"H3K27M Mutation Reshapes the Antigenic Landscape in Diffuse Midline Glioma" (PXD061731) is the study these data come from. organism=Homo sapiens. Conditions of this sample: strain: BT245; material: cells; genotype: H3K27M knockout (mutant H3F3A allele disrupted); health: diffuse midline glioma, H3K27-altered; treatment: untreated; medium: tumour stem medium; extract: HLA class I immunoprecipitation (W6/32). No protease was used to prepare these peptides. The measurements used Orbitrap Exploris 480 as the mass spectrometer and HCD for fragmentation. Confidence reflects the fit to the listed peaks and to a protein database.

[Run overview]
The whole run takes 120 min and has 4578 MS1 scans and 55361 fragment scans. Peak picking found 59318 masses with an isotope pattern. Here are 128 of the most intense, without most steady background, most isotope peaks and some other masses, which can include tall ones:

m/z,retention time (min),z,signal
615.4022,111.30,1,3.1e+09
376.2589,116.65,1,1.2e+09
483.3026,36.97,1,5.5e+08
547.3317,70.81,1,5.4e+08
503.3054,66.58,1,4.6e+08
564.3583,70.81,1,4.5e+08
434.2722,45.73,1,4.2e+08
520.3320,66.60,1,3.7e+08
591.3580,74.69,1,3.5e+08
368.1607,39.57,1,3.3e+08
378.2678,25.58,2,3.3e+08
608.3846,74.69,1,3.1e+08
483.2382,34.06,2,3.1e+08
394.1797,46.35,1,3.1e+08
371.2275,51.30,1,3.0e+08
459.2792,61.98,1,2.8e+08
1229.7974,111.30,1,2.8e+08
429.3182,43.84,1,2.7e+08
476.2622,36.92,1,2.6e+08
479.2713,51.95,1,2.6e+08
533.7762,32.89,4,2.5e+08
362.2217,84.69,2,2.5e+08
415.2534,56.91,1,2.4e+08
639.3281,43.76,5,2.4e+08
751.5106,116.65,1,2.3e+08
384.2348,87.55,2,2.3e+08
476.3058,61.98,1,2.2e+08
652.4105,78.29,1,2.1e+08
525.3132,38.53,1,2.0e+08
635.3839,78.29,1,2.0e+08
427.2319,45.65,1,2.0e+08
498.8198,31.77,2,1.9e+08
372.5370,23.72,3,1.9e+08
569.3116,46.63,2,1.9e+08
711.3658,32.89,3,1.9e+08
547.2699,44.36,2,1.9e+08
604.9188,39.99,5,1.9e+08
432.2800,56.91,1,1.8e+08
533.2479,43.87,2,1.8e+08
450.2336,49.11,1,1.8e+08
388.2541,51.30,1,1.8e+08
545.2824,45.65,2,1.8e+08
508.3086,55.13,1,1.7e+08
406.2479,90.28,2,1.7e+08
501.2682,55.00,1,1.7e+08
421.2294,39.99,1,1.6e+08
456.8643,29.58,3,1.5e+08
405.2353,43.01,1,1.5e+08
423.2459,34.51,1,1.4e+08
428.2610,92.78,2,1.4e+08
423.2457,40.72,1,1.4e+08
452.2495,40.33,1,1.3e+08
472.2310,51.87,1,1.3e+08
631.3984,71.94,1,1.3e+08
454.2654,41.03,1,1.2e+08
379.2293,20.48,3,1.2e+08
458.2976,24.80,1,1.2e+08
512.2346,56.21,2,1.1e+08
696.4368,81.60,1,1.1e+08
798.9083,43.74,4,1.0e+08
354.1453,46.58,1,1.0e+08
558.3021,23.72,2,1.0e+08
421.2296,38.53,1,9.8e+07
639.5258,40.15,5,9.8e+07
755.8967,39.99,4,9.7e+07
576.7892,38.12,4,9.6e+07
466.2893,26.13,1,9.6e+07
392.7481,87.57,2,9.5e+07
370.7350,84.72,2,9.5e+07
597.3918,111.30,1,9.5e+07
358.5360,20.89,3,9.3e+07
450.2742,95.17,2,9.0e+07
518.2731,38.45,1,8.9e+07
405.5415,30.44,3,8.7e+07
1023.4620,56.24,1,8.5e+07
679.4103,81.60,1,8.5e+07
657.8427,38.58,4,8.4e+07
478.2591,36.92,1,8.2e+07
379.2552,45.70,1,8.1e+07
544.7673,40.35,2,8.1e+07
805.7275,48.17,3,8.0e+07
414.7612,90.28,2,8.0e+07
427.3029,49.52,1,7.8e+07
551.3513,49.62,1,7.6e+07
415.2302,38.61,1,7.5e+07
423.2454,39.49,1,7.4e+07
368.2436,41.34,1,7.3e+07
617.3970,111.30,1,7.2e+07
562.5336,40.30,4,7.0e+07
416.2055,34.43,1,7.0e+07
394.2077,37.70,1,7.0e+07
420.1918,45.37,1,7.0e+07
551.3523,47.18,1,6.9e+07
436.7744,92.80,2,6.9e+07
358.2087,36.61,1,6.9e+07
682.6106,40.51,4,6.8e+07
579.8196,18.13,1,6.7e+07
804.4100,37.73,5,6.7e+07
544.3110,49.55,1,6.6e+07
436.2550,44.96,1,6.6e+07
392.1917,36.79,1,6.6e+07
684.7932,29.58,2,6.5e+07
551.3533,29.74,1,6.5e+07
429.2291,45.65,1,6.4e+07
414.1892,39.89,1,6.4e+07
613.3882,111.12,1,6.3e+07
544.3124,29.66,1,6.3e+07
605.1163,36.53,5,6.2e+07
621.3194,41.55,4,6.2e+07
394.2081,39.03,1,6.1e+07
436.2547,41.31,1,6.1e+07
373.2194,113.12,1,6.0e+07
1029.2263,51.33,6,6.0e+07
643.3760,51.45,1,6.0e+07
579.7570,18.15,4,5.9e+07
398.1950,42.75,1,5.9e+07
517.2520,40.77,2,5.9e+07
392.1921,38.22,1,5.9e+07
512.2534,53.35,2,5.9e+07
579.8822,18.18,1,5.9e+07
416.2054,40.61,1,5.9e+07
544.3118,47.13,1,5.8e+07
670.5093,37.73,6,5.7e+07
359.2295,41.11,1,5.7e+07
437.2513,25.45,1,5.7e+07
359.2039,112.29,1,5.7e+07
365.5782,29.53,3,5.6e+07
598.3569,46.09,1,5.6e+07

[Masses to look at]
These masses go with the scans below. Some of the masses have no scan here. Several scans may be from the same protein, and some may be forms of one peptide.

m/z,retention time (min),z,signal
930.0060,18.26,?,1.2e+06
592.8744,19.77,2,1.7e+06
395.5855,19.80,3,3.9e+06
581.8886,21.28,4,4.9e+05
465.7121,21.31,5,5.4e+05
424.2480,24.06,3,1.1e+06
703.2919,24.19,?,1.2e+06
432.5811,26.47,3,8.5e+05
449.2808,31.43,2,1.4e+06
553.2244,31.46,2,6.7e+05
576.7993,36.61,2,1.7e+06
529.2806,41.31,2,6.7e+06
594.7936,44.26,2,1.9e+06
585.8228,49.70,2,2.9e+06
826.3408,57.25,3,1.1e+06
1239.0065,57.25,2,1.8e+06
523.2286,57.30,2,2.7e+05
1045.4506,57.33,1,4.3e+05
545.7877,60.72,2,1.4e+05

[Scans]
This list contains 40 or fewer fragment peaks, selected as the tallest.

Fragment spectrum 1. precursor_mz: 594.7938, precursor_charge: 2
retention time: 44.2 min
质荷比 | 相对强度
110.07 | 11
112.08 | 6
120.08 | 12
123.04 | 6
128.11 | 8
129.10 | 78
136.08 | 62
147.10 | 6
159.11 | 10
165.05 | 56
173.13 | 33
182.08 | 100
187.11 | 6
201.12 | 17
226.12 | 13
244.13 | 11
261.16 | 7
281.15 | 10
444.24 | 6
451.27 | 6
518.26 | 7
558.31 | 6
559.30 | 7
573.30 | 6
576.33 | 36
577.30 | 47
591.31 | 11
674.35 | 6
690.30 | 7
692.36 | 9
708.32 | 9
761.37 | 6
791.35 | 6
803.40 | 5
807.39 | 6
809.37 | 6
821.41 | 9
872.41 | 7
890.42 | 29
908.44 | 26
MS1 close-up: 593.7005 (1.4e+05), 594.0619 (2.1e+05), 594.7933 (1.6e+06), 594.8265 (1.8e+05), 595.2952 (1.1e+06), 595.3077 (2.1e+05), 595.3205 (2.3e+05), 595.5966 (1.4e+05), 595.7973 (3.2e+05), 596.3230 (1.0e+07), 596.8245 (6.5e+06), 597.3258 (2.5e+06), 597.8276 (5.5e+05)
Peptide call: VTDKFTESVY [0.99]
Source protein: BLOC-1-related complex subunit 8 (BORCS8, Q96FH0)
Ion assignments: 120.08 imm(F) | 136.08 imm(Y) | 159.11 internal SV-28 | 173.13 a(2) | 182.08 y(1) | 187.11 internal SV | 201.12 b(2) | 244.13 internal DK | 281.15 y(2) | 444.24 b(4) | 573.30 b(5)-18 | 591.31 b(5) | 674.35 b(6)-18 | 692.36 b(6) | 803.40 b(7)-18 | 821.41 b(7) | 890.42 b(8)-18 | 908.44 b(8)

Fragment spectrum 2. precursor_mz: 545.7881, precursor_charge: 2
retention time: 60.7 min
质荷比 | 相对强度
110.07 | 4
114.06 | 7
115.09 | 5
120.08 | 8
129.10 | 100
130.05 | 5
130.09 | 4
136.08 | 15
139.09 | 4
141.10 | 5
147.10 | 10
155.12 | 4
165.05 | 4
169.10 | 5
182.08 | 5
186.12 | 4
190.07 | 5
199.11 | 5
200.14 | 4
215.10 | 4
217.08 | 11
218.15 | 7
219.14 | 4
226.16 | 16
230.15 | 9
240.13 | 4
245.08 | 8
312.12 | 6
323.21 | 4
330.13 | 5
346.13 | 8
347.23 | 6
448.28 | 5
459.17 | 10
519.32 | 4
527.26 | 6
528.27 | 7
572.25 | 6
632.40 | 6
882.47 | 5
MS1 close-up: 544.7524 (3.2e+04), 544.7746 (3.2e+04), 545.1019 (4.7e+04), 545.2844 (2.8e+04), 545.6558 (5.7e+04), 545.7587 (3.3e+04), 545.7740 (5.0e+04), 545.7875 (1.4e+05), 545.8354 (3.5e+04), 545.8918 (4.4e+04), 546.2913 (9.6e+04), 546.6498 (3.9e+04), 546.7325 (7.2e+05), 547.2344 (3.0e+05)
Peptide call: (+42.01)-ATDELATKLS [0.99]
Source protein: EF-hand domain-containing protein D2 (EFHD2, Q96C19)
Ion assignments: 114.06 b(1) | 215.10 b(2) | 219.14 y(2) | 312.12 b(3)-18 | 330.13 b(3) | 347.23 y(3) | 448.28 y(4) | 459.17 b(4) | 519.32 y(5) | 572.25 b(5) | 632.40 y(6)

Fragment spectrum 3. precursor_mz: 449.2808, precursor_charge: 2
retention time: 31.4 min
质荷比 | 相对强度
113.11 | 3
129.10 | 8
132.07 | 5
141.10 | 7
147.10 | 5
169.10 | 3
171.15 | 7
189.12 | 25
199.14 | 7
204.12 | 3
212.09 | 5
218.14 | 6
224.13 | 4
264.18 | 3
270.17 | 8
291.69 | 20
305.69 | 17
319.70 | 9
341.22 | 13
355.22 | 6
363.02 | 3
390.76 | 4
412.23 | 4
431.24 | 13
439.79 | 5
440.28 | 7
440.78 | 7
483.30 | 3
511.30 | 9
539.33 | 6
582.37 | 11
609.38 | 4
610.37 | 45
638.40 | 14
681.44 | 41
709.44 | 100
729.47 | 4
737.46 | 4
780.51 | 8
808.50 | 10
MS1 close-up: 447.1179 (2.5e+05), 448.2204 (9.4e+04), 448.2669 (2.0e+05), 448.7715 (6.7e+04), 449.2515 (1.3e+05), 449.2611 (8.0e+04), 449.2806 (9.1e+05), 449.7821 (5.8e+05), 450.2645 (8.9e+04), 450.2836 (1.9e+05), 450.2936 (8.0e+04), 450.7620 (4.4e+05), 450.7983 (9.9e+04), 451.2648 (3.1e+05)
Peptide call: APSRVVVVA [0.99]
Source protein: Dehydrogenase/reductase SDR family member 13 (DHRS13, Q6UX07)
Ion assignments: 141.10 a(2) | 169.10 b(2) | 171.15 internal VV-28 | 189.12 y(2) | 199.14 internal VV | 305.69 b(6)^2 | 355.22 b(7)^2 | 412.23 b(4) | 483.30 a(5) | 511.30 b(5) | 539.33 internal PSRVV | 582.37 a(6) | 610.37 b(6) | 638.40 internal PSRVVV | 681.44 a(7) | 709.44 b(7) | 729.47 y(7) | 780.51 a(8) | 808.50 b(8)

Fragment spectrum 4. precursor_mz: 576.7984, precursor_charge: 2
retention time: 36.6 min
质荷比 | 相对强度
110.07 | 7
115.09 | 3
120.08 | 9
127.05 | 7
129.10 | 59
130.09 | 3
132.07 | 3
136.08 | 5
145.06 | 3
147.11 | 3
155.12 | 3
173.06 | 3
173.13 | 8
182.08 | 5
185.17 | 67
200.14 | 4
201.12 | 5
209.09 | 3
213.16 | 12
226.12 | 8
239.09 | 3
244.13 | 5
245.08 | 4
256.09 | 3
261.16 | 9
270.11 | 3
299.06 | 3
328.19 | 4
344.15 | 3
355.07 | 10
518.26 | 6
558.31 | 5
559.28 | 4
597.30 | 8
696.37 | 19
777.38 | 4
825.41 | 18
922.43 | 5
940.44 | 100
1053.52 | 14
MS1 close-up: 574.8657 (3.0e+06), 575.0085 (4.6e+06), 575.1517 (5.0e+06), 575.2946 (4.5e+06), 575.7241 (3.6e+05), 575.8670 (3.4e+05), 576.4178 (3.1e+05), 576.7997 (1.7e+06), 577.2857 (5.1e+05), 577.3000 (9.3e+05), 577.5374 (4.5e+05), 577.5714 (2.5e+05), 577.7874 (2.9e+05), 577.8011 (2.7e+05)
Peptide call: VIDEVRTGTY [0.99]
Source protein: Tubulin alpha-1A chain (TUBA1A, Q71U36) (or a close relative)
Ion assignments: 136.08 imm(Y) | 182.08 y(1) | 185.17 a(2) | 213.16 b(2) | 245.08 internal DE | 328.19 b(3) | 344.15 internal DEV | 518.26 y(9)-18^2 | 597.30 y(5) | 696.37 y(6) | 825.41 y(7) | 922.43 y(8)-18 | 940.44 y(8) | 1053.52 y(9)

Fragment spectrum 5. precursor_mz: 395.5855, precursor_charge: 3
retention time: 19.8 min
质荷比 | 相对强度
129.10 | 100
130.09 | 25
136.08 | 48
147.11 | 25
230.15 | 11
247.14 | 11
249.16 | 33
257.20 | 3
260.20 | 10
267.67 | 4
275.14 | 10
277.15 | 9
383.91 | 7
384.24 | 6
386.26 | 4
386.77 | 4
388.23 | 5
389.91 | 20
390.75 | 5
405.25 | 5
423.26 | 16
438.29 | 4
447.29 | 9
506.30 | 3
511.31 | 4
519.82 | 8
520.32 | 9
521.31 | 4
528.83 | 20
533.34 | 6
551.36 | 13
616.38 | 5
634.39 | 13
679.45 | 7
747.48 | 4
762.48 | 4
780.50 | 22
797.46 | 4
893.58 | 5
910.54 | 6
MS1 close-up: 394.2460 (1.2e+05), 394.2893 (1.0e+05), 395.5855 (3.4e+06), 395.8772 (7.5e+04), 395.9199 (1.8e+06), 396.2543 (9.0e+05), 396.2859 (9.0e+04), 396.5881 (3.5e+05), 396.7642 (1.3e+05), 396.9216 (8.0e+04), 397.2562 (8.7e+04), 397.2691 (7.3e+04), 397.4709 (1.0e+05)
Peptide call: KYLTKKYLK [0.99]
Source protein: Large ribosomal subunit protein eL22 (RPL22, P35268) (or a close relative)
Ion assignments: 129.10 y(1)-18 | 130.09 y(1)-17 | 136.08 imm(Y) | 147.11 y(1) | 230.15 internal TK | 249.16 internal YL-28 | 257.20 internal KK | 260.20 y(2) | 267.67 y(4)-17^2 | 275.14 b(2)-17 | 277.15 internal YL | 388.23 b(3)-17 | 389.91 precursor-17^3 | 390.75 y(6)^2 | 405.25 b(3) | 423.26 y(3) | 438.29 y(7)-18^2 | 447.29 y(7)^2 | 506.30 b(4) | 511.31 b(8)-17^2 | 519.82 b(8)^2 | 520.32 y(8)-17^2 | 521.31 internal TKKY | 528.83 y(8)^2 | 533.34 y(4)-18 | 551.36 y(4) | 616.38 b(5)-18 | 634.39 b(5) | 679.45 y(5) | 762.48 b(6) | 780.50 y(6) | 893.58 y(7)

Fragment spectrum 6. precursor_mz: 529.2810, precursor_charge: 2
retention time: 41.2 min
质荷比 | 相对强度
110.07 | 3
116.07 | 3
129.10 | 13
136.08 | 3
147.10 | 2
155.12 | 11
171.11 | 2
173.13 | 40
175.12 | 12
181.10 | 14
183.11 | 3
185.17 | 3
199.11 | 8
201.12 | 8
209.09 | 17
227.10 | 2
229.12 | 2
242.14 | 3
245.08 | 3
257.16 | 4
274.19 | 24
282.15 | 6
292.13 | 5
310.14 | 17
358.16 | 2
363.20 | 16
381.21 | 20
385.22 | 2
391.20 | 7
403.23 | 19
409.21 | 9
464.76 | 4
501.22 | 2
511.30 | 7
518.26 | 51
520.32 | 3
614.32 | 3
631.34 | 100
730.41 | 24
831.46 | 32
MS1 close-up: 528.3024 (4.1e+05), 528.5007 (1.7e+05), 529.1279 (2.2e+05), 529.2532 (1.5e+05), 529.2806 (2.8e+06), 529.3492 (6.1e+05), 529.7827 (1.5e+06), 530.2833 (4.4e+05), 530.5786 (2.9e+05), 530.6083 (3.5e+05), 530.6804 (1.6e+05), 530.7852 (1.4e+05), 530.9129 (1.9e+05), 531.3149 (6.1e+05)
Peptide call: EPTVIDEVR [0.99]
Source protein: Tubulin alpha-1A chain (TUBA1A, Q71U36) (or a close relative)
Ion assignments: 173.13 internal TV-28 | 175.12 y(1) | 183.11 internal TV-18 | 199.11 a(2) | 201.12 internal TV | 209.09 b(2)-18 | 227.10 b(2) | 229.12 internal ID | 245.08 internal DE | 257.16 y(2)-17 | 274.19 y(2) | 310.14 b(3)-18 | 358.16 internal IDE | 385.22 y(3)-18 | 403.23 y(3) | 409.21 b(4)-18 | 464.76 y(8)^2 | 518.26 y(4) | 614.32 y(5)-17 | 631.34 y(5) | 730.41 y(6) | 831.46 y(7)

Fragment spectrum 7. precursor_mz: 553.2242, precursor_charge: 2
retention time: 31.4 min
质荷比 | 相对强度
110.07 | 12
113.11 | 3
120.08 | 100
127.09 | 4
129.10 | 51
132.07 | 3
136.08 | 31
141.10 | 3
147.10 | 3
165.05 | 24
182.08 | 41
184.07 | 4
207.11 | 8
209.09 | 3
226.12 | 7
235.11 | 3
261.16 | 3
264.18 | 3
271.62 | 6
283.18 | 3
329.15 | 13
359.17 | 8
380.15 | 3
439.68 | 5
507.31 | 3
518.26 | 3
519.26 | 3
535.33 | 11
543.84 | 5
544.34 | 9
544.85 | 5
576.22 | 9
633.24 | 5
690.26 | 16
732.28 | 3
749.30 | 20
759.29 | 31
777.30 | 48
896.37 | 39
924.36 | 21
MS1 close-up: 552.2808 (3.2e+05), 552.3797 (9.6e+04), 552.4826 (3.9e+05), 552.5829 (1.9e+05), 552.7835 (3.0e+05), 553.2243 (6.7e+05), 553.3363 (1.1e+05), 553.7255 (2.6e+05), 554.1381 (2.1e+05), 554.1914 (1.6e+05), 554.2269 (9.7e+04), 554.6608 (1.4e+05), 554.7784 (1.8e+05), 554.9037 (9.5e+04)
Peptide call: RSDGC(+57.02)GGSFY [0.98]
Source protein: Huntingtin (HTT, P42858)
Ion assignments: 120.08 imm(F) | 136.08 imm(Y) | 182.08 y(1) | 207.11 internal SF-28 | 235.11 internal SF | 329.15 y(2) | 359.17 b(3) | 380.15 b(8)-18^2 | 576.22 b(5) | 633.24 b(6) | 690.26 b(7) | 749.30 a(8) | 759.29 b(8)-18 | 777.30 b(8) | 896.37 a(9) | 924.36 b(9)

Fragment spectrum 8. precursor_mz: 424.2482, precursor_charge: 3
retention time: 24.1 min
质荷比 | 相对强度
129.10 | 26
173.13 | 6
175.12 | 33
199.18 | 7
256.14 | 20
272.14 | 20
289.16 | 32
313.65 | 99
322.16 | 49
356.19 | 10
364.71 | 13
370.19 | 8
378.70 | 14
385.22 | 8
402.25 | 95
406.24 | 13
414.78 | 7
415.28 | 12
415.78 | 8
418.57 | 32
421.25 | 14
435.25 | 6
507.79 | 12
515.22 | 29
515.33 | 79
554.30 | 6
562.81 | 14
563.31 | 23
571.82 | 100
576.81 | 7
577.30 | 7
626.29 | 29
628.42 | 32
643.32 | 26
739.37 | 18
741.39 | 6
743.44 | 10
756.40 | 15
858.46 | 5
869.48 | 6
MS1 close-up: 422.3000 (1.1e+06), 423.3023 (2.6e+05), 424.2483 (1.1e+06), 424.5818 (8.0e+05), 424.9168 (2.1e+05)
Peptide call: KQRDDILINR [0.99]
Source protein: U3 small nucleolar RNA-associated protein 15 homolog (UTP15, Q8TED0)
Ion assignments: 175.12 y(1) | 256.14 b(4)-17^2 | 272.14 y(2)-17 | 289.16 y(2) | 313.65 b(5)-17^2 | 322.16 b(5)^2 | 370.19 b(6)-17^2 | 378.70 b(6)^2 | 385.22 y(3)-17 | 402.25 y(3) | 418.57 precursor-17^3 | 435.25 b(7)^2 | 507.79 y(8)^2 | 515.22 internal QRDD | 515.33 y(4) | 562.81 y(9)-18^2 | 563.31 y(9)-17^2 | 571.82 y(9)^2 | 626.29 b(5)-17 | 628.42 y(5) | 643.32 b(5) | 739.37 b(6)-17 | 743.44 y(6) | 756.40 b(6) | 858.46 y(7) | 869.48 b(7)

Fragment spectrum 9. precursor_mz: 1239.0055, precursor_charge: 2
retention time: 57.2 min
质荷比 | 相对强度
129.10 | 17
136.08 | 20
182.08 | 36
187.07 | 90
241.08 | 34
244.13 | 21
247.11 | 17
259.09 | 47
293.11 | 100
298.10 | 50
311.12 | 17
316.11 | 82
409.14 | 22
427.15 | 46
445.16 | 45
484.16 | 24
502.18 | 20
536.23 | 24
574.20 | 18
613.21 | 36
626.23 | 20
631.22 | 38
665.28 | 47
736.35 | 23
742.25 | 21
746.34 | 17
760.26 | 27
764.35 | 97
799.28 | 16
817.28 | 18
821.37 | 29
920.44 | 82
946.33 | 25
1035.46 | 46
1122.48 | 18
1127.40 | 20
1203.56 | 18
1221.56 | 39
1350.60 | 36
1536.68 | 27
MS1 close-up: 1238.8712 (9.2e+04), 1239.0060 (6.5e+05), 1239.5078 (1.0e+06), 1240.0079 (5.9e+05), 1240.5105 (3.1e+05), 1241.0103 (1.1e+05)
Peptide call: KDYEEVGVDSVEGEGEEEGEEY [0.99]
Source protein: Tubulin alpha-1A chain (TUBA1A, Q71U36) (or a close relative)
Ion assignments: 136.08 imm(Y) | 182.08 y(1) | 187.07 internal EG | 241.08 internal EE-18 | 244.13 b(2) | 259.09 internal EE | 293.11 y(2)-18 | 298.10 internal EGE-18 | 311.12 y(2) | 316.11 internal EGE | 445.16 internal EGEE | 536.23 b(4) | 626.23 y(5) | 665.28 b(5) | 736.35 a(6) | 746.34 b(6)-18 | 764.35 b(6) | 821.37 b(7) | 920.44 b(8) | 1035.46 b(9) | 1127.40 y(10) | 1203.56 b(11)-18 | 1221.56 b(11) | 1350.60 b(12) | 1536.68 b(14)

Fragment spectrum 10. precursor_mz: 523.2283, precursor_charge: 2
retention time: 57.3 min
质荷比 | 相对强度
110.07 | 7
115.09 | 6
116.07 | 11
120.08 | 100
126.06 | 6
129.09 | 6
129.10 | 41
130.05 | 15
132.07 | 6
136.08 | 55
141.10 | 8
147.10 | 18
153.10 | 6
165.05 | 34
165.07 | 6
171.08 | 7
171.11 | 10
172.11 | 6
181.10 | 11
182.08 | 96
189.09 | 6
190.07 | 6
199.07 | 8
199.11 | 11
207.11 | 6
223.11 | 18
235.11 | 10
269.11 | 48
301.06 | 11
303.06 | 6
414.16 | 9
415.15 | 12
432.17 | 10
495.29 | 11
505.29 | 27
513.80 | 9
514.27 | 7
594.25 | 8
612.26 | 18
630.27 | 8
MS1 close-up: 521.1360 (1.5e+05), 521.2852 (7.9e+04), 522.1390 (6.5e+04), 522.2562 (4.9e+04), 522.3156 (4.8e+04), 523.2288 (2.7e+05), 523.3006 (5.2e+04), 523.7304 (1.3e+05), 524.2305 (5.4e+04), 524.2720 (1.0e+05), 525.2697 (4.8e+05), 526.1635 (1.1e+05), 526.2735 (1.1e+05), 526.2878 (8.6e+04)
Peptide call: QSDTPTFSY [0.99]
Source protein: Microtubule-associated protein 1A (MAP1A, P78559)
Ion assignments: 120.08 imm(F) | 136.08 imm(Y) | 171.11 internal TP-28 | 181.10 internal TP-18 | 182.08 y(1) | 199.07 b(2)-17 | 199.11 internal TP | 207.11 internal FS-28 | 235.11 internal FS | 269.11 y(2) | 414.16 b(4)-18 | 415.15 b(4)-17 | 432.17 b(4) | 612.26 b(6)-18 | 630.27 b(6)

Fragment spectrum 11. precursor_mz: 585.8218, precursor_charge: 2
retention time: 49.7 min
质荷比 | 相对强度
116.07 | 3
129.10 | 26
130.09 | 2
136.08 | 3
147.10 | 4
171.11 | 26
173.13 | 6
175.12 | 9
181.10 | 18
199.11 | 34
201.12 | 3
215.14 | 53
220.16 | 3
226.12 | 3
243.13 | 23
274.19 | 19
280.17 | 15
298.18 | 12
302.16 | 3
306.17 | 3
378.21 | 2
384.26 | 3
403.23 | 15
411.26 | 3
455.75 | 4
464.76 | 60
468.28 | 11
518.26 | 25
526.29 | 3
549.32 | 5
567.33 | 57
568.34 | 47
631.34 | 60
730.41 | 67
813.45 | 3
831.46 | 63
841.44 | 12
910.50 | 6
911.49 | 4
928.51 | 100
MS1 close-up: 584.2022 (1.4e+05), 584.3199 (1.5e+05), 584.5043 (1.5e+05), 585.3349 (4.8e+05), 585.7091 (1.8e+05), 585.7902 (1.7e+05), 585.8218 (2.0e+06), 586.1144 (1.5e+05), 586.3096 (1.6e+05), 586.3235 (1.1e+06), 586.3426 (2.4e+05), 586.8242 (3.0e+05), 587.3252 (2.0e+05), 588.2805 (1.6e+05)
Compared with scan 6, this peptide measures about 113.08 Da heavier. Recurring here: that scan's y(1), y(2), y(3), y(4), y(5), y(6), y(7) and y(8)^2.
Peptide call: LEPTVIDEVR [0.99]
Source protein: Tubulin alpha-1A chain (TUBA1A, Q71U36) (or a close relative)
Ion assignments: 171.11 internal PT-28 | 173.13 internal TV-28 | 175.12 y(1) | 181.10 internal PT-18 | 199.11 internal PT | 201.12 internal TV | 215.14 a(2) | 243.13 b(2) | 274.19 y(2) | 280.17 internal PTV-18 | 298.18 internal PTV | 403.23 y(3) | 411.26 internal PTVI | 455.75 y(8)-18^2 | 464.76 y(8)^2 | 518.26 y(4) | 526.29 internal PTVID | 631.34 y(5) | 730.41 y(6) | 813.45 y(7)-18 | 831.46 y(7) | 910.50 y(8)-18 | 911.49 y(8)-17 | 928.51 y(8)

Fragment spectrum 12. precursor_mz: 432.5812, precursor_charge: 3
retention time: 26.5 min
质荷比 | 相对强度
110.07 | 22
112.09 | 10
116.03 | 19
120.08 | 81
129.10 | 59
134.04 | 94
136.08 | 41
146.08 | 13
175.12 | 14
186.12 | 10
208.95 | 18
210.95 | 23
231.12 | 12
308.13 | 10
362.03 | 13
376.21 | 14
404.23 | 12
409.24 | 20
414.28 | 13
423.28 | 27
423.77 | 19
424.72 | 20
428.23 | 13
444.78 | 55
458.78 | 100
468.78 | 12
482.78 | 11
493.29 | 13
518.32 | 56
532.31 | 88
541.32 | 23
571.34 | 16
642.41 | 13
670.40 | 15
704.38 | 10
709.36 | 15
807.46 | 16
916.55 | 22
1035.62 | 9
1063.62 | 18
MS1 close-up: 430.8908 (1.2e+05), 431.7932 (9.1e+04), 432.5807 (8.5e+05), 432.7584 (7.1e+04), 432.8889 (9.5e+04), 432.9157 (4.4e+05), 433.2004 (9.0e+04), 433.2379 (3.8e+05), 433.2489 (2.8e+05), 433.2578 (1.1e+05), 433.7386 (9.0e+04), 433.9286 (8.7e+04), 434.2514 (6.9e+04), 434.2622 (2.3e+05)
Peptide call: AGKHVPRAVFVD [0.90]
Source protein: Tubulin alpha-1A chain (TUBA1A, Q71U36) (or a close relative)
Ion assignments: 110.07 imm(H) | 112.09 imm(R-17) | 116.03 y(1)-18 | 120.08 b(3)-18^2 | 134.04 y(1) | 186.12 internal GK | 376.21 b(4)-18 | 409.24 b(8)^2 | 458.78 b(9)^2 | 493.29 b(5) | 532.31 b(10)^2 | 571.34 internal PRAVF | 670.40 internal PRAVFV | 916.55 b(9) | 1035.62 a(10) | 1063.62 b(10)

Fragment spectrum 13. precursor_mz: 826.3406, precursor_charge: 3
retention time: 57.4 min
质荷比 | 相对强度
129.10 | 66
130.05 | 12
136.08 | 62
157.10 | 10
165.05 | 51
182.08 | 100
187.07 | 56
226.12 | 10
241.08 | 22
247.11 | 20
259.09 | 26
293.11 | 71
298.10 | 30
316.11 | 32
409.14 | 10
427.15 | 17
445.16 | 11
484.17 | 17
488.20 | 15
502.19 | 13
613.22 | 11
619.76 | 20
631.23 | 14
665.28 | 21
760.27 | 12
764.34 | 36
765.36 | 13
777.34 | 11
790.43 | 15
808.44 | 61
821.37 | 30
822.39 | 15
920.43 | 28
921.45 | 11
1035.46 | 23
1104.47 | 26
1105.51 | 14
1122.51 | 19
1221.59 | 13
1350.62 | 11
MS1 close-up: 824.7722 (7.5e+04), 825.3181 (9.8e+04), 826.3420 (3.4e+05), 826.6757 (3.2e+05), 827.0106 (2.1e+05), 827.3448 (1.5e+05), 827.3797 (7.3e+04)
Same neutral mass as scan 9, in a different charge state and at about the same time. Shared peaks include that scan's b(5), b(6), b(7), b(8), b(9), b(12) and y(1).
Peptide call: KDYEEVGVDSVEGEGEEEGEEY [0.90]
Source protein: Tubulin alpha-1A chain (TUBA1A, Q71U36) (or a close relative)
Ion assignments: 129.10 internal VG-28 | 136.08 imm(Y) | 157.10 internal VG | 182.08 y(1) | 187.07 internal EG | 226.12 b(2)-18 | 241.08 internal EE-18 | 259.09 internal EE | 293.11 y(2)-18 | 298.10 internal EGE-18 | 316.11 internal EGE | 665.28 b(5) | 764.34 b(6) | 821.37 b(7) | 920.43 b(8) | 1035.46 b(9) | 1104.47 b(10)-18 | 1122.51 b(10) | 1350.62 b(12)

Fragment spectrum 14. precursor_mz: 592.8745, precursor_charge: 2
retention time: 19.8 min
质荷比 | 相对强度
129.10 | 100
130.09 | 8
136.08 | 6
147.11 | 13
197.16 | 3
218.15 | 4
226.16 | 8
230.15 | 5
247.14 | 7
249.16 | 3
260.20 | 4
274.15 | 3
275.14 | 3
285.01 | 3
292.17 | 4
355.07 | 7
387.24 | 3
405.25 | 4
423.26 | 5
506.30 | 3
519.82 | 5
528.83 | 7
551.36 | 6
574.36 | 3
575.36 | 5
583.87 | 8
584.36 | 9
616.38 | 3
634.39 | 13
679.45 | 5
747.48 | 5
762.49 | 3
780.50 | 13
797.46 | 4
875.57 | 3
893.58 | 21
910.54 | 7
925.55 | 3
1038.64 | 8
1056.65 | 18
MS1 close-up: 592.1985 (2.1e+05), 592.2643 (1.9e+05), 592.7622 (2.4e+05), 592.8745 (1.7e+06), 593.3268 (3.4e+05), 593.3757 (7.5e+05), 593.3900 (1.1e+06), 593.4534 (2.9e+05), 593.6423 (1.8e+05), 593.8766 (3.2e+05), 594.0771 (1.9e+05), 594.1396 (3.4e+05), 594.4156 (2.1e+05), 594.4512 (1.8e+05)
Same neutral mass as scan 5, at another charge and at about the same time. Shared peaks include scan 5's y(1), y(2), y(3), y(4), y(5), y(6), y(7) and y(8)^2.
Peptide call: KYLTKKYLK [0.99]
Source protein: Large ribosomal subunit protein eL22 (RPL22, P35268) (or a close relative)
Ion assignments: 129.10 y(1)-18 | 130.09 y(1)-17 | 136.08 imm(Y) | 147.11 y(1) | 230.15 internal TK | 260.20 y(2) | 274.15 b(2)-18 | 275.14 b(2)-17 | 292.17 b(2) | 387.24 b(3)-18 | 405.25 b(3) | 423.26 y(3) | 506.30 b(4) | 519.82 b(8)^2 | 528.83 y(8)^2 | 551.36 y(4) | 583.87 precursor-18^2 | 584.36 precursor-17^2 | 616.38 b(5)-18 | 634.39 b(5) | 679.45 y(5) | 762.49 b(6) | 780.50 y(6) | 875.57 y(7)-18 | 893.58 y(7) | 925.55 b(7) | 1038.64 b(8) | 1056.65 y(8)

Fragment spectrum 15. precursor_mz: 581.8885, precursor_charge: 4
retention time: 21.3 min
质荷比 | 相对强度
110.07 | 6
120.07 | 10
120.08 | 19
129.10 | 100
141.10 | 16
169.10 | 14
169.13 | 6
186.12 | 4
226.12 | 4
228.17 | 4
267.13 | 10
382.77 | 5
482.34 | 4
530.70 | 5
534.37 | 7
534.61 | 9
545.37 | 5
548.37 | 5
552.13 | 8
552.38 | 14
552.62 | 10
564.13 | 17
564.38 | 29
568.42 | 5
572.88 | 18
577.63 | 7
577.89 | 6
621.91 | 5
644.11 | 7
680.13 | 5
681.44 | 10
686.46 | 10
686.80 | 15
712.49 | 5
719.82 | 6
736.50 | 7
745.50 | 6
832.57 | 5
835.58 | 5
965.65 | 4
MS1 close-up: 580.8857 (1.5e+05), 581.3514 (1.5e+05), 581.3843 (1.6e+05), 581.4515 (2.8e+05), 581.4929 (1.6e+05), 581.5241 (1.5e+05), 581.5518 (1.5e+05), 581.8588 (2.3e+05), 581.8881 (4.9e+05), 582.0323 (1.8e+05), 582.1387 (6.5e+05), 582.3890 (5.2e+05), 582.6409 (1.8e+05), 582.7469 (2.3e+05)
Peptide call: APVKKLVVKGGKKKKQVLKFT [0.90]
Source protein: Large ribosomal subunit protein eL22 (RPL22, P35268)
Ion assignments: 120.07 y(1) | 120.08 imm(F) | 141.10 a(2) | 169.10 b(2) | 267.13 y(2) | 482.34 b(9)^2 | 530.70 b(15)^3 | 564.13 y(20)^4 | 564.38 y(20)^4 isotope | 577.63 precursor-17^4 | 577.89 precursor-17^4 isotope | 644.11 b(18)^3 | 681.44 y(12)^2 | 686.46 y(18)^3 | 686.80 b(19)^3 | 736.50 b(7) | 745.50 y(13)^2 | 835.58 b(8) | 965.65 b(18)^2

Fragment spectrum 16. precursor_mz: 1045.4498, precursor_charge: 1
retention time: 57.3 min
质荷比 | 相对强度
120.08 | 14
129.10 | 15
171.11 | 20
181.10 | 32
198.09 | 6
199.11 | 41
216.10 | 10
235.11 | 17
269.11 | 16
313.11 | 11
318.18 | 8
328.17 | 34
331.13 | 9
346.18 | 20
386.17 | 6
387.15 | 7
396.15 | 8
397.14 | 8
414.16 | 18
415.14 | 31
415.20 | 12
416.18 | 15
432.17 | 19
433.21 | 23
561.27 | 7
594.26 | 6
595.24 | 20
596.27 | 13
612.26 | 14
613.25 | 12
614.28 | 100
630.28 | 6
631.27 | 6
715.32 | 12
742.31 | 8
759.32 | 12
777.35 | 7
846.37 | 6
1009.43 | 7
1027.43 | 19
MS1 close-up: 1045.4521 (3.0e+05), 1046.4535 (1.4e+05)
The same neutral mass as scan 10, at another charge and at about the same time. Recurring here: scan 10's b(4), b(6) and y(2).
Peptide call: QSDTPTFSY [0.99]
Source protein: Microtubule-associated protein 1A (MAP1A, P78559)
Ion assignments: 120.08 imm(F) | 171.11 internal TP-28 | 181.10 internal TP-18 | 199.11 internal TP | 216.10 b(2) | 235.11 internal FS | 269.11 y(2) | 328.17 internal PTF-18 | 331.13 b(3) | 346.18 internal PTF | 414.16 b(4)-18 | 416.18 y(3) | 432.17 b(4) | 433.21 internal PTFS | 596.27 y(5)-18 | 612.26 b(6)-18 | 613.25 b(6)-17 | 614.28 y(5) | 630.28 b(6) | 715.32 y(6) | 759.32 b(7)-18 | 777.35 b(7) | 846.37 b(8)-18 | 1027.43 precursor-18

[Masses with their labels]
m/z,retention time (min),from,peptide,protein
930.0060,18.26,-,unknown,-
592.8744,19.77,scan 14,KYLTKKYLK,RPL22 (or a close relative)
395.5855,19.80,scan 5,KYLTKKYLK,RPL22 (or a close relative)
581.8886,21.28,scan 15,APVKKLVVKGGKKKKQVLKFT,RPL22
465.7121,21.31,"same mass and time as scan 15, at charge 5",APVKKLVVKGGKKKKQVLKFT,RPL22
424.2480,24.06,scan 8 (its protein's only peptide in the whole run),KQRDDILINR,UTP15 (rests on one peptide)
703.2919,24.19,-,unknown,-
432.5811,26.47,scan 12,AGKHVPRAVFVD,TUBA1A (or a close relative)
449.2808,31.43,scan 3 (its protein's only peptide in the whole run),APSRVVVVA,DHRS13 (rests on one peptide)
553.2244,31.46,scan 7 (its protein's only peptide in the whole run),RSDGC(+57.02)GGSFY,HTT (rests on one peptide)
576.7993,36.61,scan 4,VIDEVRTGTY,TUBA1A (or a close relative)
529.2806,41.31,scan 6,EPTVIDEVR,TUBA1A (or a close relative)
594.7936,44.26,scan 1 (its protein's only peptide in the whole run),VTDKFTESVY,BORCS8 (rests on one peptide)
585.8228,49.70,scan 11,LEPTVIDEVR,TUBA1A (or a close relative)
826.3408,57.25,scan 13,KDYEEVGVDSVEGEGEEEGEEY,TUBA1A (or a close relative)
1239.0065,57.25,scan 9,KDYEEVGVDSVEGEGEEEGEEY,TUBA1A (or a close relative)
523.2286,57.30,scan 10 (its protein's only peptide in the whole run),QSDTPTFSY,MAP1A (rests on one peptide)
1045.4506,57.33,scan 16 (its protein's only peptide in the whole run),QSDTPTFSY,MAP1A (rests on one peptide)
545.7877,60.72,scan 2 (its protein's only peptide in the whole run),(+42.01)-ATDELATKLS,EFHD2 (rests on one peptide)

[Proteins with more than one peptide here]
- Scans 4, 6, 9, 11, 12 and 13: 5 peptides of Tubulin alpha-1A chain (TUBA1A, Q71U36). These scans cover residues 58-83 and 430-451 of its 451 residues. Each could also come from a close relative.
- Scans 5, 14 and 15: 2 peptides of Large ribosomal subunit protein eL22 (RPL22, P35268). These scans cover residues 2-22 and 84-92 of its 128 residues. 1 of the peptides could also come from a close relative.